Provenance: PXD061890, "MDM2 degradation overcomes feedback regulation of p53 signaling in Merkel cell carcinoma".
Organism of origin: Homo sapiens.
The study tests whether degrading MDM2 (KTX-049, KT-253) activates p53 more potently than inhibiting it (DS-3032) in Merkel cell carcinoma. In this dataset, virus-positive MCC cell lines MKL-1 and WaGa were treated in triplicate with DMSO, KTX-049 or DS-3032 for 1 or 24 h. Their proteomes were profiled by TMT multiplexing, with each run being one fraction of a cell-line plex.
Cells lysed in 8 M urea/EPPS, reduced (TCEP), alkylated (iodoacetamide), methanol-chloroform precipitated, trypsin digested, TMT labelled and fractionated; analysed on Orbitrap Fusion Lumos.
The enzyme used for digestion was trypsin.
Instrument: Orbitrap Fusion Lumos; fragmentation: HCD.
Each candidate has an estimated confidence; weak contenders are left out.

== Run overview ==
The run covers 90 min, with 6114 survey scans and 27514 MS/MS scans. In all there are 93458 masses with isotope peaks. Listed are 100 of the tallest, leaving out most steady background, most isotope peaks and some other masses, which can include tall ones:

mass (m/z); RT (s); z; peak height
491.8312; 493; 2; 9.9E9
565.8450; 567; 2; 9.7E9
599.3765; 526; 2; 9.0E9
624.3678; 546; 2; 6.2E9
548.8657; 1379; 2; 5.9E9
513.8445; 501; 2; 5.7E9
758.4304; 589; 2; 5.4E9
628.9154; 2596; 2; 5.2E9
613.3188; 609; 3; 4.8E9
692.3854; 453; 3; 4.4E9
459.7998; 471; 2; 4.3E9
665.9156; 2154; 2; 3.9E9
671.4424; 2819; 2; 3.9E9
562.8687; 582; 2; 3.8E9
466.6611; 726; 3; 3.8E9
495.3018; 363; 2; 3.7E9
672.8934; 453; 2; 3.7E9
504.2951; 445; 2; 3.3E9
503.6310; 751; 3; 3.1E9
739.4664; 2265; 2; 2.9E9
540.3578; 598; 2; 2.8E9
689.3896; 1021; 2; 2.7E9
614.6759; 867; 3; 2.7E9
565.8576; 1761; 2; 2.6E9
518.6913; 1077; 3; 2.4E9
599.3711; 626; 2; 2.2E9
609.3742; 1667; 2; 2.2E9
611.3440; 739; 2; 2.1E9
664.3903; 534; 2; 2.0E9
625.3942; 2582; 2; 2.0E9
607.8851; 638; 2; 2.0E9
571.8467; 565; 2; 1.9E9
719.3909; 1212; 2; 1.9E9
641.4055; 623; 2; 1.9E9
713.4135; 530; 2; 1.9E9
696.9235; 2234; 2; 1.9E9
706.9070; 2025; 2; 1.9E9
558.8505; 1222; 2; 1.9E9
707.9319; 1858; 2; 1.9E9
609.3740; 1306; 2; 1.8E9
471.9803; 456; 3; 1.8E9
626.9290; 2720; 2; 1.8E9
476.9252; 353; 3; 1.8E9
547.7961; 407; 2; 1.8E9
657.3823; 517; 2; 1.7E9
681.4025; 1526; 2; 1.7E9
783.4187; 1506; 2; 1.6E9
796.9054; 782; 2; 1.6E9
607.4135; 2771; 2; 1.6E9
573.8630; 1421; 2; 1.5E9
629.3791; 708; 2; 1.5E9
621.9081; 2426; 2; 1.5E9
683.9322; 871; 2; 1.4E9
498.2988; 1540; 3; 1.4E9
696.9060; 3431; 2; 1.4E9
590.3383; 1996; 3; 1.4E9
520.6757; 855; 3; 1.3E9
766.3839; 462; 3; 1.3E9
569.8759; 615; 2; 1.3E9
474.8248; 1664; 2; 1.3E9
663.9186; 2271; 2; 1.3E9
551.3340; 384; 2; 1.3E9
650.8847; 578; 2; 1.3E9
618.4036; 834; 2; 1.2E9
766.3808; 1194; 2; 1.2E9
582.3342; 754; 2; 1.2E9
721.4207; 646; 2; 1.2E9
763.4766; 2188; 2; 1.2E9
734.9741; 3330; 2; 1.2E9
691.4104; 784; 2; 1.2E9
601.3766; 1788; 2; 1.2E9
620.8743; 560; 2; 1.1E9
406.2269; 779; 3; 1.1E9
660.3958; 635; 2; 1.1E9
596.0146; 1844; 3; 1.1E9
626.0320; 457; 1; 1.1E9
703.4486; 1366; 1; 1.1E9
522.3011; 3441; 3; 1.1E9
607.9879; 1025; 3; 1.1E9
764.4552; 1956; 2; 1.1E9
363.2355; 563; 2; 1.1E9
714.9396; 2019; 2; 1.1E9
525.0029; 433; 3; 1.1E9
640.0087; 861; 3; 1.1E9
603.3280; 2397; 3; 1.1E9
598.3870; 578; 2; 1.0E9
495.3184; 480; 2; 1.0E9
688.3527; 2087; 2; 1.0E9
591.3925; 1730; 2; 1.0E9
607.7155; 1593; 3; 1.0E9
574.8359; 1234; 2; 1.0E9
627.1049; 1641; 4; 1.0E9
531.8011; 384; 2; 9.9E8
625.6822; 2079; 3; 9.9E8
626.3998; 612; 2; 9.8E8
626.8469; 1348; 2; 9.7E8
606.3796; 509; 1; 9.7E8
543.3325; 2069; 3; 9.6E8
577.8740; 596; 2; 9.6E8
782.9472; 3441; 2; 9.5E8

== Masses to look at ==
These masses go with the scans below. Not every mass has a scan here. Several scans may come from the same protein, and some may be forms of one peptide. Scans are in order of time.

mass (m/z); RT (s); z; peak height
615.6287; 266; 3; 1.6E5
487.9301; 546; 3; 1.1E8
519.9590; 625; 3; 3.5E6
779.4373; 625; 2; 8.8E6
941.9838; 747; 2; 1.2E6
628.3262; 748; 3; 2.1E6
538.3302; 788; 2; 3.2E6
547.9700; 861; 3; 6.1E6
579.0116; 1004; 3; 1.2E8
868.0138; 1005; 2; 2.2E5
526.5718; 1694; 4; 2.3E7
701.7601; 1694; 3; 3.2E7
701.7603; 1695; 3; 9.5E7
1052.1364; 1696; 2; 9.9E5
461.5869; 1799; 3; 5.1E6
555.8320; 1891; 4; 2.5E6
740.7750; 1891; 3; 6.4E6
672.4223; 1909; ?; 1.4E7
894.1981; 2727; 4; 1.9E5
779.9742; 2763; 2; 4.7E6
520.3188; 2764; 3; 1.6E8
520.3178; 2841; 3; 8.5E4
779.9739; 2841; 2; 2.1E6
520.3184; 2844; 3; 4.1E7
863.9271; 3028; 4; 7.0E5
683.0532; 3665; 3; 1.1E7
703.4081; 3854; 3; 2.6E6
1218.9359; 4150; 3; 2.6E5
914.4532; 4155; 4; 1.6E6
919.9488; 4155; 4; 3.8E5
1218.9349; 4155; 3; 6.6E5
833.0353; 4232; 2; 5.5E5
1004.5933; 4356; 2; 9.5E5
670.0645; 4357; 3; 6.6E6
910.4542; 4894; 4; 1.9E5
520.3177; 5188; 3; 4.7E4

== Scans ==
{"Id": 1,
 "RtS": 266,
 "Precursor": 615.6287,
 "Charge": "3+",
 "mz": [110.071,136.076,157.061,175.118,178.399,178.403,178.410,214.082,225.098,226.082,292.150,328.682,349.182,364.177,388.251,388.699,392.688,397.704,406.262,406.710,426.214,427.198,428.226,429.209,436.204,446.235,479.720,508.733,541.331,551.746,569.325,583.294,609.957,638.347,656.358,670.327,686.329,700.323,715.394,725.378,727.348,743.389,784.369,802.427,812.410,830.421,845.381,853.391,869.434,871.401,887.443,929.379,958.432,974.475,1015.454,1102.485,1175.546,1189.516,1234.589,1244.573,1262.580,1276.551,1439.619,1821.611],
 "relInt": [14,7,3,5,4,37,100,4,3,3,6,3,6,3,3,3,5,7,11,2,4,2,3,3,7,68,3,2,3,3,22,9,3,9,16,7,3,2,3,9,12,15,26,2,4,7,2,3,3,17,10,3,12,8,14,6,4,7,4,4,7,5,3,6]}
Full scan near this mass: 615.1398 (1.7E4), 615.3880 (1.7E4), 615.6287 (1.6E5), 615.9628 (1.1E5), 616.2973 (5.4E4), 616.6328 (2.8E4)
Plausible peptides:
- (tmtpro)-TYSSSGSSGGSHPSSR | 99%
Protein: Abl interactor 2 (ABI2, Q9NYB9)
Annotated peaks: 110.071 -> immonium H; 136.076 -> immonium Y; 175.118 -> y1; 225.098 -> internal-SH; 292.150 -> y5++; 349.182 -> y3; 364.177 -> y7++; 392.688 -> y8++; 406.262 -> b1; 427.198 -> y9-H2O++; 428.226 -> y4-H2O; 429.209 -> y4-NH3; 436.204 -> y9++; 446.235 -> y4; 479.720 -> y10++; 541.331 -> a2; 551.746 -> y12++; 569.325 -> b2; 583.294 -> y5; 609.957 -> parent-NH3+++; 638.347 -> b3-H2O; 656.358 -> b3; 670.327 -> y6; 700.323 -> b12++; 715.394 -> a4; 725.378 -> b4-H2O; 727.348 -> y7; 743.389 -> b4; 784.369 -> y8; 802.427 -> a5; 812.410 -> b5-H2O; 830.421 -> b5; 853.391 -> y9-H2O; 869.434 -> b6-H2O; 871.401 -> y9; 887.443 -> b6; 958.432 -> y10; 974.475 -> b7; 1015.454 -> y11; 1102.485 -> y12; 1175.546 -> b10; 1189.516 -> y13; 1234.589 -> a11; 1244.573 -> b11-H2O; 1262.580 -> b11; 1276.551 -> y14; 1439.619 -> y15

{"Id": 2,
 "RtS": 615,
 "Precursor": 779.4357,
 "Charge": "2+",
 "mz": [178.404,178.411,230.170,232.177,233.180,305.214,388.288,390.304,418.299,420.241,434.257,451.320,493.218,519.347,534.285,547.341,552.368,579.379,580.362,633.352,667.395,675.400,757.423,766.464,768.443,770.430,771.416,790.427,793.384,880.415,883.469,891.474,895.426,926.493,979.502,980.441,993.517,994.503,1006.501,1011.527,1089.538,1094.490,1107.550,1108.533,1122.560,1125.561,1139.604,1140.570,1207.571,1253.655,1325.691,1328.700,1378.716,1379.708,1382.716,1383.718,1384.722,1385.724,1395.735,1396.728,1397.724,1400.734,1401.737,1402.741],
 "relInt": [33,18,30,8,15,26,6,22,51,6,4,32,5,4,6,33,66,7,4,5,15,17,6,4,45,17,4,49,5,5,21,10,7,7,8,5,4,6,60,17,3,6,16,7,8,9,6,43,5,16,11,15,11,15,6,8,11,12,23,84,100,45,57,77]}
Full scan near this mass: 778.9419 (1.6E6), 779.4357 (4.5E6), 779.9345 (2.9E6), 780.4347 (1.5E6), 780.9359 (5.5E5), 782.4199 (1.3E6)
Plausible peptides:
- (tmtpro)-IEQDTDTK(tmtpro) | 99%
Protein: Insulin-like growth factor 2 mRNA-binding protein 3 (IGF2BP3, O00425)
Annotated peaks: 305.214 -> cleaved tag; 390.304 -> a1; 418.299 -> b1; 451.320 -> y1; 519.347 -> a2; 547.341 -> b2; 552.368 -> y2; 667.395 -> y3; 675.400 -> b3; 768.443 -> y4; 770.430 -> parent-H2O++; 790.427 -> b4; 883.469 -> y5; 891.474 -> b5; 993.517 -> y6-H2O; 994.503 -> y6-NH3; 1006.501 -> b6; 1011.527 -> y6; 1089.538 -> b7-H2O; 1107.550 -> b7; 1122.560 -> y7-H2O; 1140.570 -> y7

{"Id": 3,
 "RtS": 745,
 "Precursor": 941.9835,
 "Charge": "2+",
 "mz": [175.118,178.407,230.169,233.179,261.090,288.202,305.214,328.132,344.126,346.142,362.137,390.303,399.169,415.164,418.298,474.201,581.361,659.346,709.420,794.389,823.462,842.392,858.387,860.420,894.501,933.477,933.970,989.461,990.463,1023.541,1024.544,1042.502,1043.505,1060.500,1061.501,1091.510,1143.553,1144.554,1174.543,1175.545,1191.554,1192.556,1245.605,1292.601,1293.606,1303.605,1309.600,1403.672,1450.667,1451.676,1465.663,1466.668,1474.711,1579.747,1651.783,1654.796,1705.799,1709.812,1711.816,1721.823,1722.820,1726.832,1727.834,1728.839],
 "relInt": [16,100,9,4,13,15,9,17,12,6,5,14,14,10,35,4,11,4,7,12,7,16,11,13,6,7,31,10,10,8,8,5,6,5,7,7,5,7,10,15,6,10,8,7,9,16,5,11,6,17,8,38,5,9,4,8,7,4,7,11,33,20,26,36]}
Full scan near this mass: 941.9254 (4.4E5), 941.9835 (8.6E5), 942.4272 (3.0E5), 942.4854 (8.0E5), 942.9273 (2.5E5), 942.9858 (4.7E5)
Plausible peptides:
- (tmtpro)-LYQNAESNNQELR | 99%
Protein: Angiogenic factor with G patch and FHA domains 1 (AGGF1, Q8N302)
Annotated peaks: 175.118 -> y1; 288.202 -> y2; 305.214 -> cleaved tag; 390.303 -> a1; 418.298 -> b1; 581.361 -> b2; 659.346 -> y5; 709.420 -> b3; 823.462 -> b4; 860.420 -> y7; 894.501 -> b5; 989.461 -> y8; 990.463 -> y8 13C; 1023.541 -> b6; 1024.544 -> b6 13C; 1060.500 -> y9; 1061.501 -> y9 13C; 1174.543 -> y10; 1465.663 -> y12

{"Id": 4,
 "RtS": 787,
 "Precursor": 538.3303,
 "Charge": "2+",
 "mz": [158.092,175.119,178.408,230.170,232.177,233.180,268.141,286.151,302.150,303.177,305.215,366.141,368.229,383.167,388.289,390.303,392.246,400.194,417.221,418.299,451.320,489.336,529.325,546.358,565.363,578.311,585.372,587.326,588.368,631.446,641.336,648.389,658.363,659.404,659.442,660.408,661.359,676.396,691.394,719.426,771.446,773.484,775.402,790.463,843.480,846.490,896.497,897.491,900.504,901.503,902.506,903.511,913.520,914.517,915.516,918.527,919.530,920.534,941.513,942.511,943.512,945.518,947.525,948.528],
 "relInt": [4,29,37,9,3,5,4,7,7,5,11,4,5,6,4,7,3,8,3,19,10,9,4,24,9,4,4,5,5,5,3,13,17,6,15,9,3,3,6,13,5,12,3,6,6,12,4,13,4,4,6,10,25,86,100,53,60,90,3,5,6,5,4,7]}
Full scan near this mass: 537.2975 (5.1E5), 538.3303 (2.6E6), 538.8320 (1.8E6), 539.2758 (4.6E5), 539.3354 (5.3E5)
Plausible peptides:
- (tmtpro)-LAGLNQR | 99%
Protein: Utrophin (UTRN, P46939)
Annotated peaks: 158.092 -> y1-NH3; 175.119 -> y1; 286.151 -> y2-NH3; 303.177 -> y2; 305.215 -> cleaved tag; 390.303 -> a1; 400.194 -> y3-NH3; 417.221 -> y3; 418.299 -> b1; 489.336 -> b2; 529.325 -> parent-H2O++; 546.358 -> b3; 587.326 -> y5; 631.446 -> a4; 641.336 -> y6-NH3; 658.363 -> y6; 659.442 -> b4; 773.484 -> b5

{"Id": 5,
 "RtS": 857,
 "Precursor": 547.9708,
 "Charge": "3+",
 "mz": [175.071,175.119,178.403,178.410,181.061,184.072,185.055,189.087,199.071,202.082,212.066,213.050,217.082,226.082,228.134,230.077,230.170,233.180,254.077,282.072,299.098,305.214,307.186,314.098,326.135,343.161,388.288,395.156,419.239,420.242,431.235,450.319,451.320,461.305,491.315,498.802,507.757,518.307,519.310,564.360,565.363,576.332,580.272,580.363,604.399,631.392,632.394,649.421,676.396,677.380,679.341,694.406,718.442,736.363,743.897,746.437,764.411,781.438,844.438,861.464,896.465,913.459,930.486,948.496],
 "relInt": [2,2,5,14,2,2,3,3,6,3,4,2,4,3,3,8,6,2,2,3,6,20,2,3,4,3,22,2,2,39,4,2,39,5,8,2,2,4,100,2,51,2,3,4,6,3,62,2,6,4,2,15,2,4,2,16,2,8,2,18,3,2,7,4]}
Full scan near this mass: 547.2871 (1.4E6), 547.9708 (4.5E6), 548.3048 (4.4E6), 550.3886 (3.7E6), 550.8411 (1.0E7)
Plausible peptides:
- (tmtpro)-DVLNDSENK(tmtpro) | 99%
Protein: Utrophin (UTRN, P46939)
Annotated peaks: 189.087 -> internal-SE-CO; 199.071 -> internal-SE-H2O; 202.082 -> internal-ND-CO; 217.082 -> internal-SE; 228.134 -> internal-LN; 230.077 -> internal-ND; 305.214 -> cleaved tag; 343.161 -> internal-LND; 420.242 -> b1; 451.320 -> y1; 491.315 -> a2; 519.310 -> b2; 565.363 -> y2; 604.399 -> a3; 632.394 -> b3; 676.396 -> y3-H2O; 677.380 -> y3-NH3; 694.406 -> y3; 718.442 -> a4; 746.437 -> b4; 764.411 -> y4-NH3; 781.438 -> y4; 844.438 -> b5-NH3; 861.464 -> b5; 896.465 -> y5; 930.486 -> b6-H2O; 948.496 -> b6

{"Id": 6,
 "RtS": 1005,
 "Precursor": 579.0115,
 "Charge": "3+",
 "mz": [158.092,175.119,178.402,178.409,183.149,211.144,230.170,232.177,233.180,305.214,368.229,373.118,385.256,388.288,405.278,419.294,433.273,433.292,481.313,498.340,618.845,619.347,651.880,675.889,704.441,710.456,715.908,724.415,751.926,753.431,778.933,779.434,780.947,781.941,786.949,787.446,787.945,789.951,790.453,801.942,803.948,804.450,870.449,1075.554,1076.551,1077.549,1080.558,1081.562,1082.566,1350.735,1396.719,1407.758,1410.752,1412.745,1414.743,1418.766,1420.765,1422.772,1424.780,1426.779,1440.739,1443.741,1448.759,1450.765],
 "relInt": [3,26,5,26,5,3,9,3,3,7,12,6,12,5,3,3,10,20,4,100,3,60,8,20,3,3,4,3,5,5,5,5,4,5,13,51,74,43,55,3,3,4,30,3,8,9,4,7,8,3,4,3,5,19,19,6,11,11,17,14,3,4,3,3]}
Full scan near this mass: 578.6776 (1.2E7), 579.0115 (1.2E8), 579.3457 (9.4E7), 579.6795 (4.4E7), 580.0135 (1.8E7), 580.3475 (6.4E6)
Plausible peptides:
- (tmtpro)-QK(tmtpro)PC(cam)DLPLR | 99%
Protein: Insulin-like growth factor 2 mRNA-binding protein 3 (IGF2BP3, O00425)
Annotated peaks: 158.092 -> y1-NH3; 175.119 -> y1; 305.214 -> cleaved tag; 368.229 -> y3-NH3; 373.118 -> internal-PC(cam)D; 385.256 -> y3; 405.278 -> a1; 433.273 -> b1; 433.292 -> b2++; 481.313 -> y4-NH3; 498.340 -> y4; 619.347 -> b5++; 651.880 -> y8++; 675.889 -> b6++; 715.908 -> b7-NH3++; 724.415 -> b7++; 870.449 -> y7

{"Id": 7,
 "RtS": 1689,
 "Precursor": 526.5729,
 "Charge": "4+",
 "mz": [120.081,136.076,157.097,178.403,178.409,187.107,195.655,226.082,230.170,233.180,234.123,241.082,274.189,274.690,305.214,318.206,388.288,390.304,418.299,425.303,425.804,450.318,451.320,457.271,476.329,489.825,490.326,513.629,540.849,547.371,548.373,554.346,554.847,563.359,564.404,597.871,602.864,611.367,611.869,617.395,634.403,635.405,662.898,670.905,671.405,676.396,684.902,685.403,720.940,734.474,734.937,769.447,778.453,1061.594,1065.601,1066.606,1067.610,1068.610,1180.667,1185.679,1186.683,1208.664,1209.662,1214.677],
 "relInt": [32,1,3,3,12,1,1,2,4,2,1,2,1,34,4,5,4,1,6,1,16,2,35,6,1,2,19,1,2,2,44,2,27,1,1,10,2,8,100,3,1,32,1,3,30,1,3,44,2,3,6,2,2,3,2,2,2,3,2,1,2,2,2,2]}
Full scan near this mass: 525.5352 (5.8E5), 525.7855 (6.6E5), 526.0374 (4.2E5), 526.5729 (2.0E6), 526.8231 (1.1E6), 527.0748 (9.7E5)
Plausible peptides:
- (tmtpro)-IK(tmtpro)EENFVSPK(tmtpro) | 99%
Protein: Insulin-like growth factor 2 mRNA-binding protein 3 (IGF2BP3, O00425)
Annotated peaks: 120.081 -> immonium F; 187.107 -> internal-VS; 274.690 -> y2++; 305.214 -> cleaved tag; 318.206 -> y3++; 390.304 -> a1; 418.299 -> b1; 425.804 -> b2++; 451.320 -> y1; 490.326 -> b3++; 548.373 -> y2; 554.847 -> b4++; 602.864 -> b5-H2O++; 611.869 -> b5++; 617.395 -> y3-H2O; 635.405 -> y3; 676.396 -> b6-H2O++; 685.403 -> b6++; 734.474 -> y4; 734.937 -> b7++; 769.447 -> b8-H2O++; 778.453 -> b8++

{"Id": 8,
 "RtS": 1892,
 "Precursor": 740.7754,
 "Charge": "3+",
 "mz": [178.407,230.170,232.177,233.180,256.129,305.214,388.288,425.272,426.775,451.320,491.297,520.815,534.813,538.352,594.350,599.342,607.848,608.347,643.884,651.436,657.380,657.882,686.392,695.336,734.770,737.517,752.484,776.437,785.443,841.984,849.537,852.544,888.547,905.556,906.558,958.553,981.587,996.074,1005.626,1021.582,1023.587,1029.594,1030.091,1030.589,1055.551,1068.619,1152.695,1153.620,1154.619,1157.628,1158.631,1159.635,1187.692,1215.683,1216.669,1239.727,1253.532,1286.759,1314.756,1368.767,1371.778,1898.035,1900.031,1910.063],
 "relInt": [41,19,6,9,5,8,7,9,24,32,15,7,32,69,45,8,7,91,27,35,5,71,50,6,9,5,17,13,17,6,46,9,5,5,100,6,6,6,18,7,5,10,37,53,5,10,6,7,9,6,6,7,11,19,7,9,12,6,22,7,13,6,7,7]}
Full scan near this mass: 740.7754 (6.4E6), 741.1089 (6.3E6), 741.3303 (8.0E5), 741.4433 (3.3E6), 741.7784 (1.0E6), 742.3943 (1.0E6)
Plausible peptides:
- (tmtpro)-K(tmtpro)DESFVGPTLSK(tmtpro) | 99%
Protein: Angiogenic factor with G patch and FHA domains 1 (AGGF1, Q8N302)
Annotated peaks: 256.129 -> internal-GPT; 305.214 -> cleaved tag; 425.272 -> y5++; 426.775 -> b2++; 451.320 -> y1; 491.297 -> b3++; 534.813 -> b4++; 538.352 -> y2; 599.342 -> b5-H2O++; 608.347 -> b5++; 651.436 -> y3; 657.882 -> b6++; 686.392 -> b7++; 734.770 -> parent-H2O+++; 737.517 -> b1; 752.484 -> y4; 776.437 -> b9-H2O++; 785.443 -> b9++; 841.984 -> b10++; 849.537 -> y5; 852.544 -> b2; 888.547 -> y6-H2O; 906.558 -> y6; 981.587 -> b3; 1005.626 -> y7; 1068.619 -> b4; 1152.695 -> y8; 1187.692 -> a5; 1215.683 -> b5; 1239.727 -> y9; 1286.759 -> a6; 1314.756 -> b6; 1368.767 -> y10; 1371.778 -> b7

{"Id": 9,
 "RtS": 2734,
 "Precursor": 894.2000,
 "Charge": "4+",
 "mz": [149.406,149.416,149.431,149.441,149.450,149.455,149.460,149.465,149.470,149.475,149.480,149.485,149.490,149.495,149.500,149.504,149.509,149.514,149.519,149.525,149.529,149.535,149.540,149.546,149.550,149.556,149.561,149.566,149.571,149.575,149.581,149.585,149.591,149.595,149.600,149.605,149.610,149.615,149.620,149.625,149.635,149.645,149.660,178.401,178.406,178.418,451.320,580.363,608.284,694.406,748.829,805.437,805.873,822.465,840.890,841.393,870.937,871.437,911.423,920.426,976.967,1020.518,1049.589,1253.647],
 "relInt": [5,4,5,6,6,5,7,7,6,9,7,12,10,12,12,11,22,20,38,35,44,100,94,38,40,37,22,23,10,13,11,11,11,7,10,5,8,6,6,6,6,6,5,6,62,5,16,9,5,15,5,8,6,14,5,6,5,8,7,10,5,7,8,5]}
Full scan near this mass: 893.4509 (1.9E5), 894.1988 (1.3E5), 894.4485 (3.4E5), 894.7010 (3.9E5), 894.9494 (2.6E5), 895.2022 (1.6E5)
Plausible peptides: not identified

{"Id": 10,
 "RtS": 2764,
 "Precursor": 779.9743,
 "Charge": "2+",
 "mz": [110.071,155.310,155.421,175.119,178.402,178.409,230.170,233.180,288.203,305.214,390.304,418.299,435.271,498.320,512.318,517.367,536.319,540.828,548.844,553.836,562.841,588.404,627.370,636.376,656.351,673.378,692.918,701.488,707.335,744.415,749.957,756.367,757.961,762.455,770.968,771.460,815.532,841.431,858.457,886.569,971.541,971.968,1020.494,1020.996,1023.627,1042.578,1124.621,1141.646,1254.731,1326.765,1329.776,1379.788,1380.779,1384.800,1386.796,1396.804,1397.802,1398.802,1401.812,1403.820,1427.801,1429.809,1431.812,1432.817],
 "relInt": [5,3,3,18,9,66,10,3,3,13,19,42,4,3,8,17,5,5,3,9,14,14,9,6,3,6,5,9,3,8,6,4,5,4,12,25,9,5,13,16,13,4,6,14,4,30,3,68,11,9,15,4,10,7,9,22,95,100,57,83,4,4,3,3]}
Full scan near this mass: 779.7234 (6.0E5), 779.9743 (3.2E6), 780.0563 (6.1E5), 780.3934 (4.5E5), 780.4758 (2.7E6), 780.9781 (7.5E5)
Plausible peptides:
- (tmtpro)-IVALNAHTFLR | 99%
Protein: rRNA 2'-O-methyltransferase fibrillarin (FBL, P22087) (or a close relative)
Annotated peaks: 110.071 -> immonium H; 175.119 -> y1; 288.203 -> y2; 305.214 -> cleaved tag; 390.304 -> a1; 418.299 -> b1; 435.271 -> y3; 512.318 -> b7++; 517.367 -> b2; 536.319 -> y4; 553.836 -> b8-H2O++; 562.841 -> b8++; 588.404 -> b3; 627.370 -> b9-H2O++; 636.376 -> b9++; 656.351 -> y5-NH3; 673.378 -> y5; 692.918 -> b10++; 701.488 -> b4; 744.415 -> y6; 770.968 -> parent-H2O++; 771.460 -> parent-NH3++; 815.532 -> b5; 841.431 -> y7-NH3; 858.457 -> y7; 886.569 -> b6; 971.541 -> y8; 1023.627 -> b7; 1042.578 -> y9; 1124.621 -> y10-NH3; 1141.646 -> y10

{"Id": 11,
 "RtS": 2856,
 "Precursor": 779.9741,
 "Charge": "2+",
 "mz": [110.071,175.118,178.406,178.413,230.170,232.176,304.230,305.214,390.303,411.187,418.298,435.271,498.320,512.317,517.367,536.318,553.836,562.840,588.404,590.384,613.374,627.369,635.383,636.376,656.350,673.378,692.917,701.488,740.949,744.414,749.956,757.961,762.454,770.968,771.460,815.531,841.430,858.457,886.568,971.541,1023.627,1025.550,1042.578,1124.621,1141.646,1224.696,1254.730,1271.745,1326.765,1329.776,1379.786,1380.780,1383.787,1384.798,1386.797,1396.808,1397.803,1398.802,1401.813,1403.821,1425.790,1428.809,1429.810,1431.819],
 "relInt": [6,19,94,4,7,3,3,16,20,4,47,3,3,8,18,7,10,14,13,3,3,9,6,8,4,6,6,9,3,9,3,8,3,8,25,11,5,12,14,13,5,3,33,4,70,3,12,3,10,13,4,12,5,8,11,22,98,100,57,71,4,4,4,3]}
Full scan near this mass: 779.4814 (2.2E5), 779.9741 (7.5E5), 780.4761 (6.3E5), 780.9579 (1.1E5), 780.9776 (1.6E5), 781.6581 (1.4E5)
Same precursor as scan 10, but 2 min later. Recurring here: scan 10's y3, y4, y5, y6, y7, y8, y9 and y10.
Plausible peptides:
- (tmtpro)-IVALNAHTFLR | 99%
Protein: rRNA 2'-O-methyltransferase fibrillarin (FBL, P22087) (or a close relative)
Annotated peaks: 110.071 -> immonium H; 175.118 -> y1; 305.214 -> cleaved tag; 390.303 -> a1; 418.298 -> b1; 435.271 -> y3; 512.317 -> b7++; 517.367 -> b2; 536.318 -> y4; 553.836 -> b8-H2O++; 562.840 -> b8++; 588.404 -> b3; 627.369 -> b9-H2O++; 636.376 -> b9++; 656.350 -> y5-NH3; 673.378 -> y5; 692.917 -> b10++; 701.488 -> b4; 744.414 -> y6; 770.968 -> parent-H2O++; 771.460 -> parent-NH3++; 815.531 -> b5; 841.430 -> y7-NH3; 858.457 -> y7; 886.568 -> b6; 971.541 -> y8; 1023.627 -> b7; 1025.550 -> y9-NH3; 1042.578 -> y9; 1124.621 -> y10-NH3; 1141.646 -> y10; 1271.745 -> b9

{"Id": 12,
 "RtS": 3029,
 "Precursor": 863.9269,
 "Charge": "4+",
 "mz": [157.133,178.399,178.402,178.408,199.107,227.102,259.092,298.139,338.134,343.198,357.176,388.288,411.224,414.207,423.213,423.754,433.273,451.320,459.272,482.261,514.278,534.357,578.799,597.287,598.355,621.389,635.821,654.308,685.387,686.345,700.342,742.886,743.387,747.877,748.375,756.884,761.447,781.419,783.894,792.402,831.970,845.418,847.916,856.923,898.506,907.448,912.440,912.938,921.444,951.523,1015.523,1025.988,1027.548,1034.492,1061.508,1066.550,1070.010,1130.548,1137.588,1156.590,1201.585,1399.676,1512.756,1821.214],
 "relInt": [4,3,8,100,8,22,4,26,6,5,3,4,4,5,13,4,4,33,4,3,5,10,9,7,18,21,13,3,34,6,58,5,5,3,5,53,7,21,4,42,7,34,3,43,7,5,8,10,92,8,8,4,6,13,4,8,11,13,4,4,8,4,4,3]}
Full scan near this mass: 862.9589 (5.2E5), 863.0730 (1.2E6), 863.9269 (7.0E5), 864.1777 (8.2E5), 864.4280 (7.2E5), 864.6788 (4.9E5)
Plausible peptides:
- (tmtpro)-QLSQHEENELAEEPEALADGLC(cam)SM(ox)K(tmtpro) | 99%
Protein: MAP kinase-interacting serine/threonine-protein kinase 1 (MKNK1, Q9BUB5)
Annotated peaks: 199.107 -> internal-EP-CO; 227.102 -> internal-EP; 259.092 -> internal-EE; 298.139 -> internal-PEA; 343.198 -> y3++; 357.176 -> internal-NEL; 411.224 -> internal-PEAL; 414.207 -> y4-H2O++; 423.213 -> y4++; 433.273 -> b1; 451.320 -> y1; 482.261 -> internal-PEALA; 514.278 -> b6++; 534.357 -> y2-CH4SO; 578.799 -> b7++; 597.287 -> internal-PEALAD; 598.355 -> y2; 621.389 -> y3-CH4SO; 635.821 -> b8++; 685.387 -> y3; 700.342 -> b9++; 747.877 -> b10-H2O++; 748.375 -> b10-NH3++; 756.884 -> b10++; 761.447 -> b4; 781.419 -> y4-CH4SO; 783.894 -> b11-NH3++; 792.402 -> b11++; 845.418 -> y4; 847.916 -> b12-H2O++; 856.923 -> b12++; 898.506 -> b5; 912.440 -> b13-H2O++; 912.938 -> b13-NH3++; 921.444 -> b13++; 951.523 -> y6-CH4SO; 1015.523 -> y6; 1025.988 -> b15-NH3++; 1027.548 -> b6; 1034.492 -> b15++; 1061.508 -> b16-NH3++; 1066.550 -> y7-CH4SO; 1070.010 -> b16++; 1130.548 -> y7; 1137.588 -> y8-CH4SO; 1156.590 -> b7; 1201.585 -> y8; 1399.676 -> b9; 1512.756 -> b10

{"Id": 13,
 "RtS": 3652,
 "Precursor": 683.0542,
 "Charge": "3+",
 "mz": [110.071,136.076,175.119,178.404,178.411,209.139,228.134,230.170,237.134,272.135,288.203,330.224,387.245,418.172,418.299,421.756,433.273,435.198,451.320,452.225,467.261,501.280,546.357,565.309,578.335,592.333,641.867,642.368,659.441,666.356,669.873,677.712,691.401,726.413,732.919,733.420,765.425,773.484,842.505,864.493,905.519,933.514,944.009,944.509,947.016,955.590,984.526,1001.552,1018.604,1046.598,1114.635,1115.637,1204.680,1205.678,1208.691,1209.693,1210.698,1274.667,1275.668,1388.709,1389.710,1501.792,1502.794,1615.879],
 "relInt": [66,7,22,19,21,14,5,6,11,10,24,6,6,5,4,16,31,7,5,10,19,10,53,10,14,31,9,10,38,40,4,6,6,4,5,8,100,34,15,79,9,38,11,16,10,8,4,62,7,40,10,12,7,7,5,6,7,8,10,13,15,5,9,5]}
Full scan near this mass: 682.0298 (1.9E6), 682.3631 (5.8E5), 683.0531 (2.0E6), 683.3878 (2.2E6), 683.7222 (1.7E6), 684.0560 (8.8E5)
Plausible peptides:
- (tmtpro)-QLLNC(cam)LHVVTLYNR | 99%
Protein: Glycogen phosphorylase, brain form (PYGB, P11216)
Annotated peaks: 110.071 -> immonium H; 136.076 -> immonium Y; 175.119 -> y1; 209.139 -> internal-HV-CO; 228.134 -> internal-LN; 237.134 -> internal-HV; 272.135 -> y2-NH3; 433.273 -> b1; 435.198 -> y3-NH3; 452.225 -> y3; 501.280 -> y8++; 546.357 -> b2; 565.309 -> y4; 592.333 -> b7++; 641.867 -> b8++; 642.368 -> b8++ 13C; 659.441 -> b3; 666.356 -> y5; 691.401 -> b9++; 732.919 -> b10-H2O++; 733.420 -> b10-H2O++ 13C; 765.425 -> y6; 773.484 -> b4; 864.493 -> y7; 905.519 -> a5; 933.514 -> b5; 984.526 -> y8-NH3; 1001.552 -> y8; 1018.604 -> a6; 1046.598 -> b6; 1114.635 -> y9; 1115.637 -> y9 13C; 1274.667 -> y10; 1275.668 -> y10 13C; 1388.709 -> y11; 1389.710 -> y11 13C; 1501.792 -> y12

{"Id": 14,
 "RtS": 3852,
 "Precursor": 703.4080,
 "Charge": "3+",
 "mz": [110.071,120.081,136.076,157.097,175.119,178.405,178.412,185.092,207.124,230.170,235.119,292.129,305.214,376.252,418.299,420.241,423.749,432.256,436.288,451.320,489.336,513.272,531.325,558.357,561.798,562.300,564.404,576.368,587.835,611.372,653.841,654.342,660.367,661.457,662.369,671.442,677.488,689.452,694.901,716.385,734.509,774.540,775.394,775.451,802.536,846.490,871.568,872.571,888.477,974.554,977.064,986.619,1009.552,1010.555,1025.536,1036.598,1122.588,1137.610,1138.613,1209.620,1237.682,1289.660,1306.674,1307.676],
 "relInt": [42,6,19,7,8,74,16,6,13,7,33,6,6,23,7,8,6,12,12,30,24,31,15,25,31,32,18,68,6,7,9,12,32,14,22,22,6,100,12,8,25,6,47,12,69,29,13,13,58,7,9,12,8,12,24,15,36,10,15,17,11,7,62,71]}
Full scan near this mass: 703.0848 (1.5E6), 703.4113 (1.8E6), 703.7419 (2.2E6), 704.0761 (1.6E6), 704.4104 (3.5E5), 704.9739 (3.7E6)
Plausible peptides:
- (tmtpro)-AISLLPSPHLDEVGISR | 99%
Protein: FAST kinase domain-containing protein 1, mitochondrial (FASTKD1, Q53R41)
Annotated peaks: 110.071 -> immonium H; 157.097 -> internal-VG; 175.119 -> y1; 185.092 -> internal-PS; 207.124 -> internal-PH-CO; 235.119 -> internal-PH; 305.214 -> cleaved tag; 376.252 -> b1; 432.256 -> y4; 489.336 -> b2; 513.272 -> y9++; 531.325 -> y5; 558.357 -> b3-H2O; 561.798 -> y10++; 562.300 -> y10++ 13C; 576.368 -> b3; 653.841 -> y12++; 654.342 -> y12++ 13C; 660.367 -> y6; 661.457 -> a4; 671.442 -> b4-H2O; 689.452 -> b4; 774.540 -> a5; 775.394 -> y7; 802.536 -> b5; 888.477 -> y8; 986.619 -> b7; 1025.536 -> y9; 1122.588 -> y10; 1209.620 -> y11; 1306.674 -> y12; 1307.676 -> y12 13C

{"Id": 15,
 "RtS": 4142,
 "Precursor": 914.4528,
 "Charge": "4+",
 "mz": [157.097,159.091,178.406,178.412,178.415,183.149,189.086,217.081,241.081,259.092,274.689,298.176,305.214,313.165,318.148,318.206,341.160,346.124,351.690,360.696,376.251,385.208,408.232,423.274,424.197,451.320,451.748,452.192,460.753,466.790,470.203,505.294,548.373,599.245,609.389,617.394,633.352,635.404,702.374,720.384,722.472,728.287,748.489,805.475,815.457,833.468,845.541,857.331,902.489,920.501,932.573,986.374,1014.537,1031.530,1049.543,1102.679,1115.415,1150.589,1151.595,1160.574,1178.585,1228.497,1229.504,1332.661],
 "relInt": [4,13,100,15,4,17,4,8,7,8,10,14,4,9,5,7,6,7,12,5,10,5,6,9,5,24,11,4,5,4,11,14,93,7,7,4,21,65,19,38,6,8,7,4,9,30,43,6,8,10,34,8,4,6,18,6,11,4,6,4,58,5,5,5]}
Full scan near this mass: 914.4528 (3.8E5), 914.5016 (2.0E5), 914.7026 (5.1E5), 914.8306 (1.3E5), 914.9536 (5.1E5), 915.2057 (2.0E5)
Plausible peptides:
- (tmtpro)-AEQSISEEPGWEEEEEELM(ox)GISPISPK(tmtpro) | 99%
Protein: BSD domain-containing protein 1 (BSDC1, Q9NW68)
Annotated peaks: 159.091 -> immonium W; 189.086 -> internal-SE-CO; 217.081 -> internal-SE; 241.081 -> internal-EE-H2O; 259.092 -> internal-EE; 274.689 -> y2++; 298.176 -> internal-ISP; 305.214 -> cleaved tag; 318.148 -> internal-LM(ox)G; 318.206 -> y3++; 341.160 -> internal-PGW; 346.124 -> internal-SEE; 376.251 -> b1; 385.208 -> internal-SPIS; 423.274 -> y5++; 451.320 -> y1; 466.790 -> y6++; 470.203 -> internal-EPGW; 505.294 -> b2; 548.373 -> y2; 599.245 -> internal-PGWEE; 617.394 -> y3-H2O; 633.352 -> b3; 635.404 -> y3; 702.374 -> b4-H2O; 720.384 -> b4; 728.287 -> internal-PGWEEE; 748.489 -> y4; 805.475 -> a5; 815.457 -> b5-H2O; 833.468 -> b5; 845.541 -> y5; 902.489 -> b6-H2O; 920.501 -> b6; 932.573 -> y6; 1031.530 -> b7-H2O; 1049.543 -> b7; 1102.679 -> y8; 1150.589 -> a8; 1151.595 -> a8 13C; 1160.574 -> b8-H2O; 1178.585 -> b8; 1332.661 -> b10

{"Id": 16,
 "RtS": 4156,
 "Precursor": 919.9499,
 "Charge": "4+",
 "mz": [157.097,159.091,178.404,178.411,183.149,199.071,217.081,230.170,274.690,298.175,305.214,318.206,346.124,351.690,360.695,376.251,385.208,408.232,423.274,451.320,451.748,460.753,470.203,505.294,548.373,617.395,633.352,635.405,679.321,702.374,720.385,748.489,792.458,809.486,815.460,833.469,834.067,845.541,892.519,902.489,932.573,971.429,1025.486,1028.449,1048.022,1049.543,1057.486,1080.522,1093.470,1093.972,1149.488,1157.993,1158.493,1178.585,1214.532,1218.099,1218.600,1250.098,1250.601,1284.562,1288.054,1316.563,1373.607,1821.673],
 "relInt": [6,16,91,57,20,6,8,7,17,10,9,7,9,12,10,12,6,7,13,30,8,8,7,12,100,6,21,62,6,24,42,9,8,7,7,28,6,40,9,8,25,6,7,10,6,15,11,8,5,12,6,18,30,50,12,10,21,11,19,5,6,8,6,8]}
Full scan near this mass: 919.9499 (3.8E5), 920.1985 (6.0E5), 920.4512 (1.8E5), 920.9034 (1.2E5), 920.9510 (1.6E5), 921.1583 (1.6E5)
Relative to scan 15, the neutral mass is about 21.99 Da heavier. Shared peaks include scan 15's y2, y2++, y3, y3++, y4, y5, y5++ and y6.
Plausible peptides:
- (tmtpro)-AEQSISEEPGWEEEEEELM(ox)GISPISPK(tmtpro) plus a sodium ion in place of a proton (+21.982 Da), site not determined | 90%
Protein: BSD domain-containing protein 1 (BSDC1, Q9NW68)
Annotated peaks: 159.091 -> immonium W; 199.071 -> internal-SE-H2O; 217.081 -> internal-SE; 274.690 -> y2++; 298.175 -> internal-ISP; 305.214 -> cleaved tag; 318.206 -> y3++; 346.124 -> internal-SEE; 376.251 -> b1; 385.208 -> internal-SPIS; 423.274 -> y5++; 451.320 -> y1; 470.203 -> internal-EPGW; 505.294 -> b2; 548.373 -> y2; 617.395 -> y3-H2O; 633.352 -> b3; 635.405 -> y3; 702.374 -> b4-H2O; 720.385 -> b4; 748.489 -> y4; 815.460 -> b5-H2O; 833.469 -> b5; 845.541 -> y5; 902.489 -> b6-H2O; 932.573 -> y6; 1049.543 -> b7; 1178.585 -> b8; 1218.099 -> y19-CH4SO++; 1218.600 -> y19-CH4SO++ 13C; 1250.098 -> y19++; 1250.601 -> y19++ 13C

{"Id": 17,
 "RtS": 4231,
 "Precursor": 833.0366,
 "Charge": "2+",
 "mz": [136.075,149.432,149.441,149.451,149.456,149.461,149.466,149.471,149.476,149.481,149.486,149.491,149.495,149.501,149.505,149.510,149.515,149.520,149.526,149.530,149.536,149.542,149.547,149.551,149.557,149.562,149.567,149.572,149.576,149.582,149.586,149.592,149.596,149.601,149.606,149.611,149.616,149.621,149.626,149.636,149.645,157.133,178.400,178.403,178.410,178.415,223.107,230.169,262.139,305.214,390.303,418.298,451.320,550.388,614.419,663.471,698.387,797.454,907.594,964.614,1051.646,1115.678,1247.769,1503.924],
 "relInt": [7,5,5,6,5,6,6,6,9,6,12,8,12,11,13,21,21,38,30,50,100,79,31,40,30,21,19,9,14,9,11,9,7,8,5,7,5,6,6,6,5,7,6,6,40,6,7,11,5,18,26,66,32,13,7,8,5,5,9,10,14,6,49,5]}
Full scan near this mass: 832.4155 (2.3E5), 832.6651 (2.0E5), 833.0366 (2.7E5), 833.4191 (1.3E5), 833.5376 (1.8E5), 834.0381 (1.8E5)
Plausible peptides:
- (tmtpro)-IPVSGPFLVK(tmtpro) | 99%
Protein: Insulin-like growth factor 2 mRNA-binding protein 3 (IGF2BP3, O00425)
Annotated peaks: 305.214 -> cleaved tag; 390.303 -> a1; 418.298 -> b1; 451.320 -> y1; 550.388 -> y2; 614.419 -> b3; 663.471 -> y3; 907.594 -> y5; 964.614 -> y6; 1051.646 -> y7; 1115.678 -> b8; 1247.769 -> y9

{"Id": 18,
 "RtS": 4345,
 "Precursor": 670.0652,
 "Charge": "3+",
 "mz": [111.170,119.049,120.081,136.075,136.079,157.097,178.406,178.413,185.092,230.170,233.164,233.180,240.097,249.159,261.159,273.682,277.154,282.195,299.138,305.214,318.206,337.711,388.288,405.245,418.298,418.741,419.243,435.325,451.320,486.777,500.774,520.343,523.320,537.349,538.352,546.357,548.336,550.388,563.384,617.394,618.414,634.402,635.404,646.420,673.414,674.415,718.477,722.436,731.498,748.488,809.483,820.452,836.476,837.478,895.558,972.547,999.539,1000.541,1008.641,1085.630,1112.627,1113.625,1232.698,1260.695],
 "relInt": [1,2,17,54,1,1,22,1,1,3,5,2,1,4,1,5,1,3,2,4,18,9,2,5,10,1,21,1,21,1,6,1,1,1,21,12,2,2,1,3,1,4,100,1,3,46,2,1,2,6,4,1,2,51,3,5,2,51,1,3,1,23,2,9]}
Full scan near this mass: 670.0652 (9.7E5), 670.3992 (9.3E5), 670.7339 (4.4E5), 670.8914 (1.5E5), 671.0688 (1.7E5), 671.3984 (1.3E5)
Plausible peptides:
- (tmtpro)-LQQYYIFIPSK(tmtpro) | 99%
Protein: Probable ATP-dependent RNA helicase DDX47 (DDX47, Q9H0S4)
Annotated peaks: 120.081 -> immonium F; 136.075 -> immonium Y; 157.097 -> internal-PS-CO; 185.092 -> internal-PS; 233.164 -> internal-IF-CO; 249.159 -> internal-YI-CO; 261.159 -> internal-IF; 277.154 -> internal-YI; 305.214 -> cleaved tag; 318.206 -> y3++; 418.298 -> b1; 451.320 -> y1; 520.343 -> y2-H2O; 538.352 -> y2; 546.357 -> b2; 617.394 -> y3-H2O; 635.404 -> y3; 646.420 -> a3; 674.415 -> b3; 748.488 -> y4; 809.483 -> a4; 820.452 -> b4-NH3; 837.478 -> b4; 895.558 -> y5; 972.547 -> a5; 1000.541 -> b5; 1008.641 -> y6; 1085.630 -> a6; 1113.625 -> b6; 1232.698 -> a7; 1260.695 -> b7

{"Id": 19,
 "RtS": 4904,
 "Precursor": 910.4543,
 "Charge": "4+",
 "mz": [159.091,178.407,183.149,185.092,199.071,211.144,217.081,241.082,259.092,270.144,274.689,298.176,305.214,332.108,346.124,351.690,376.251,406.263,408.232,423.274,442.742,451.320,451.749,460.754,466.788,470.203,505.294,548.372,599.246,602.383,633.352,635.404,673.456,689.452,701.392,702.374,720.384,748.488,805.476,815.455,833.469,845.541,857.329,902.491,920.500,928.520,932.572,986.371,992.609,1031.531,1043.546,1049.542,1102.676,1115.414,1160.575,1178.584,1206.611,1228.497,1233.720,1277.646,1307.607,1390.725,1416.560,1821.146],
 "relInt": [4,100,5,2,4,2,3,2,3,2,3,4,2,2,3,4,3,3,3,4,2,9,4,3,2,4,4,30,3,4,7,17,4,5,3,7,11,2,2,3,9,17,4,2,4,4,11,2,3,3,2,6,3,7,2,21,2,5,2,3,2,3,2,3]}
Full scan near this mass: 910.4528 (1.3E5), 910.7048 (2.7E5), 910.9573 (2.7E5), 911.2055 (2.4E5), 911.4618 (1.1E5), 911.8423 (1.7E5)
Relative to scan 15, this peptide measures about 15.99 Da lighter. Recurring here: that scan's y2++, y3, y4, y5, y5++, y6, y6++ and y8.
Plausible peptides:
- (tmtpro)-AEQSISEEPGWEEEEEELMGISPISPK(tmtpro) | 99%
Protein: BSD domain-containing protein 1 (BSDC1, Q9NW68)
Annotated peaks: 159.091 -> immonium W; 183.149 -> internal-PI-CO; 185.092 -> internal-SP; 199.071 -> internal-SE-H2O; 211.144 -> internal-PI; 217.081 -> internal-SE; 241.082 -> internal-EE-H2O; 259.092 -> internal-EE; 274.689 -> y2++; 298.176 -> internal-ISP; 305.214 -> cleaved tag; 346.124 -> internal-SEE; 376.251 -> b1; 423.274 -> y5++; 451.320 -> y1; 466.788 -> y6++; 470.203 -> internal-EPGW; 505.294 -> b2; 548.372 -> y2; 599.246 -> internal-PGWEE; 633.352 -> b3; 635.404 -> y3; 702.374 -> b4-H2O; 720.384 -> b4; 748.488 -> y4; 805.476 -> a5; 815.455 -> b5-H2O; 833.469 -> b5; 845.541 -> y5; 902.491 -> b6-H2O; 920.500 -> b6; 932.572 -> y6; 1031.531 -> b7-H2O; 1049.542 -> b7; 1102.676 -> y8; 1160.575 -> b8-H2O; 1178.584 -> b8; 1233.720 -> y9

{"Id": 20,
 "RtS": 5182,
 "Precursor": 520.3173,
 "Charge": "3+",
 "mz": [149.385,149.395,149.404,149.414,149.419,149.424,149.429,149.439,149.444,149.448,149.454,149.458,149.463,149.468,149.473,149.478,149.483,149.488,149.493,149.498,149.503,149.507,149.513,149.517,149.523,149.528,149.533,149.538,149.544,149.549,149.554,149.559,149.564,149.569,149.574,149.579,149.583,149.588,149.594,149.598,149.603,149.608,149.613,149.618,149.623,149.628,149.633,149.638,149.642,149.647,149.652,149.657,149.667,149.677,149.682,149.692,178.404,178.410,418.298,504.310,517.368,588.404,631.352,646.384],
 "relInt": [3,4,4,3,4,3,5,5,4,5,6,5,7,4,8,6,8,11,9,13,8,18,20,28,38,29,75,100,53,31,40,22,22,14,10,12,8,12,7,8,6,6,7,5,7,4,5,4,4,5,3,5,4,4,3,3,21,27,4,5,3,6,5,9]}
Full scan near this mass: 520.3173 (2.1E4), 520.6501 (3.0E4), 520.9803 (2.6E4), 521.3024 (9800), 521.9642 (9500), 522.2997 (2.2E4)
Same neutral mass as scan 11, at another charge, but 39 min later. Shared peaks include scan 11's b1, b2 and b3.
Plausible peptides:
- (tmtpro)-IVALNAHTFLR | 70%
Protein: rRNA 2'-O-methyltransferase fibrillarin (FBL, P22087) (or a close relative), if the peptide is right
Annotated peaks: 418.298 -> b1; 517.368 -> b2; 588.404 -> b3

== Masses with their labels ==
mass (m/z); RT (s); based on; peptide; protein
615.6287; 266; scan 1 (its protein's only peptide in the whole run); (tmtpro)-TYSSSGSSGGSHPSSR; ABI2 (rests on one peptide)
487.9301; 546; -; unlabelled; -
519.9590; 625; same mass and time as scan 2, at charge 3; (tmtpro)-IEQDTDTK(tmtpro); IGF2BP3
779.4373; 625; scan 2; (tmtpro)-IEQDTDTK(tmtpro); IGF2BP3
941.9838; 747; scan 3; (tmtpro)-LYQNAESNNQELR; AGGF1
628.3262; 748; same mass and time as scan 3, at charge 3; (tmtpro)-LYQNAESNNQELR; AGGF1
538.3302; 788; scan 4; (tmtpro)-LAGLNQR; UTRN
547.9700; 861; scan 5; (tmtpro)-DVLNDSENK(tmtpro); UTRN
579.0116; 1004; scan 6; (tmtpro)-QK(tmtpro)PC(cam)DLPLR; IGF2BP3
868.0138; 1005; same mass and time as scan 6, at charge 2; (tmtpro)-QK(tmtpro)PC(cam)DLPLR; IGF2BP3
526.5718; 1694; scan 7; (tmtpro)-IK(tmtpro)EENFVSPK(tmtpro); IGF2BP3
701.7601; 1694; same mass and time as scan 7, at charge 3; (tmtpro)-IK(tmtpro)EENFVSPK(tmtpro); IGF2BP3
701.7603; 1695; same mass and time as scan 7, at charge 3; (tmtpro)-IK(tmtpro)EENFVSPK(tmtpro); IGF2BP3
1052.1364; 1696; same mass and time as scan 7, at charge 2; (tmtpro)-IK(tmtpro)EENFVSPK(tmtpro); IGF2BP3
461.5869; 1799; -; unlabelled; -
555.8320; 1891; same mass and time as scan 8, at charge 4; (tmtpro)-K(tmtpro)DESFVGPTLSK(tmtpro); AGGF1
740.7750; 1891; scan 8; (tmtpro)-K(tmtpro)DESFVGPTLSK(tmtpro); AGGF1
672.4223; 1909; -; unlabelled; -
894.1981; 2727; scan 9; unlabelled; -
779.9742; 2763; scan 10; (tmtpro)-IVALNAHTFLR; FBL (or a close relative)
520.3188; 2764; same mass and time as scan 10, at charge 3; (tmtpro)-IVALNAHTFLR; FBL (or a close relative)
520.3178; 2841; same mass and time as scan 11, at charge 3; (tmtpro)-IVALNAHTFLR; FBL (or a close relative)
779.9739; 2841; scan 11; (tmtpro)-IVALNAHTFLR; FBL (or a close relative)
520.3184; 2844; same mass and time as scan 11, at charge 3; (tmtpro)-IVALNAHTFLR; FBL (or a close relative)
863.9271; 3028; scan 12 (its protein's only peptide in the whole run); (tmtpro)-QLSQHEENELAEEPEALADGLC(cam)SM(ox)K(tmtpro); MKNK1 (rests on one peptide)
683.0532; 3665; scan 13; (tmtpro)-QLLNC(cam)LHVVTLYNR; PYGB
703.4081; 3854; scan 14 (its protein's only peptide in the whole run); (tmtpro)-AISLLPSPHLDEVGISR; FASTKD1 (rests on one peptide)
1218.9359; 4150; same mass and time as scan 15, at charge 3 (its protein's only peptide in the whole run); (tmtpro)-AEQSISEEPGWEEEEEELM(ox)GISPISPK(tmtpro); BSDC1 (rests on one peptide)
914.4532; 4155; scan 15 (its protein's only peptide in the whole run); (tmtpro)-AEQSISEEPGWEEEEEELM(ox)GISPISPK(tmtpro); BSDC1 (rests on one peptide)
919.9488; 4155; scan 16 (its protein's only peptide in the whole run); (tmtpro)-AEQSISEEPGWEEEEEELM(ox)GISPISPK(tmtpro) plus a sodium ion in place of a proton (+21.982 Da), site not determined; BSDC1 (rests on one peptide)
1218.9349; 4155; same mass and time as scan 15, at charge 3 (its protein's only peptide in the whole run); (tmtpro)-AEQSISEEPGWEEEEEELM(ox)GISPISPK(tmtpro); BSDC1 (rests on one peptide)
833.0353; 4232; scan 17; (tmtpro)-IPVSGPFLVK(tmtpro); IGF2BP3
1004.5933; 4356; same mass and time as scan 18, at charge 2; (tmtpro)-LQQYYIFIPSK(tmtpro); DDX47
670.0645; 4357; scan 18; (tmtpro)-LQQYYIFIPSK(tmtpro); DDX47
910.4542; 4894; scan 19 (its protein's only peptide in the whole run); (tmtpro)-AEQSISEEPGWEEEEEELMGISPISPK(tmtpro); BSDC1 (rests on one peptide)
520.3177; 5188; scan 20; (tmtpro)-IVALNAHTFLR (uncertain); FBL (or a close relative), if the peptide is right

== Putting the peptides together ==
- Scans 2, 6, 7 and 17: 4 peptides of Insulin-like growth factor 2 mRNA-binding protein 3 (IGF2BP3, O00425). These scans cover residues 27-36, 191-199, 302-309 and 474-483 of its 579 residues.
- Scans 3 and 8: 2 peptides of Angiogenic factor with G patch and FHA domains 1 (AGGF1, Q8N302). These scans cover residues 56-68 and 540-551 of its 714 residues.
- Scans 4 and 5: 2 peptides of Utrophin (UTRN, P46939). These scans cover residues 921-929 and 2058-2064 of its 3433 residues.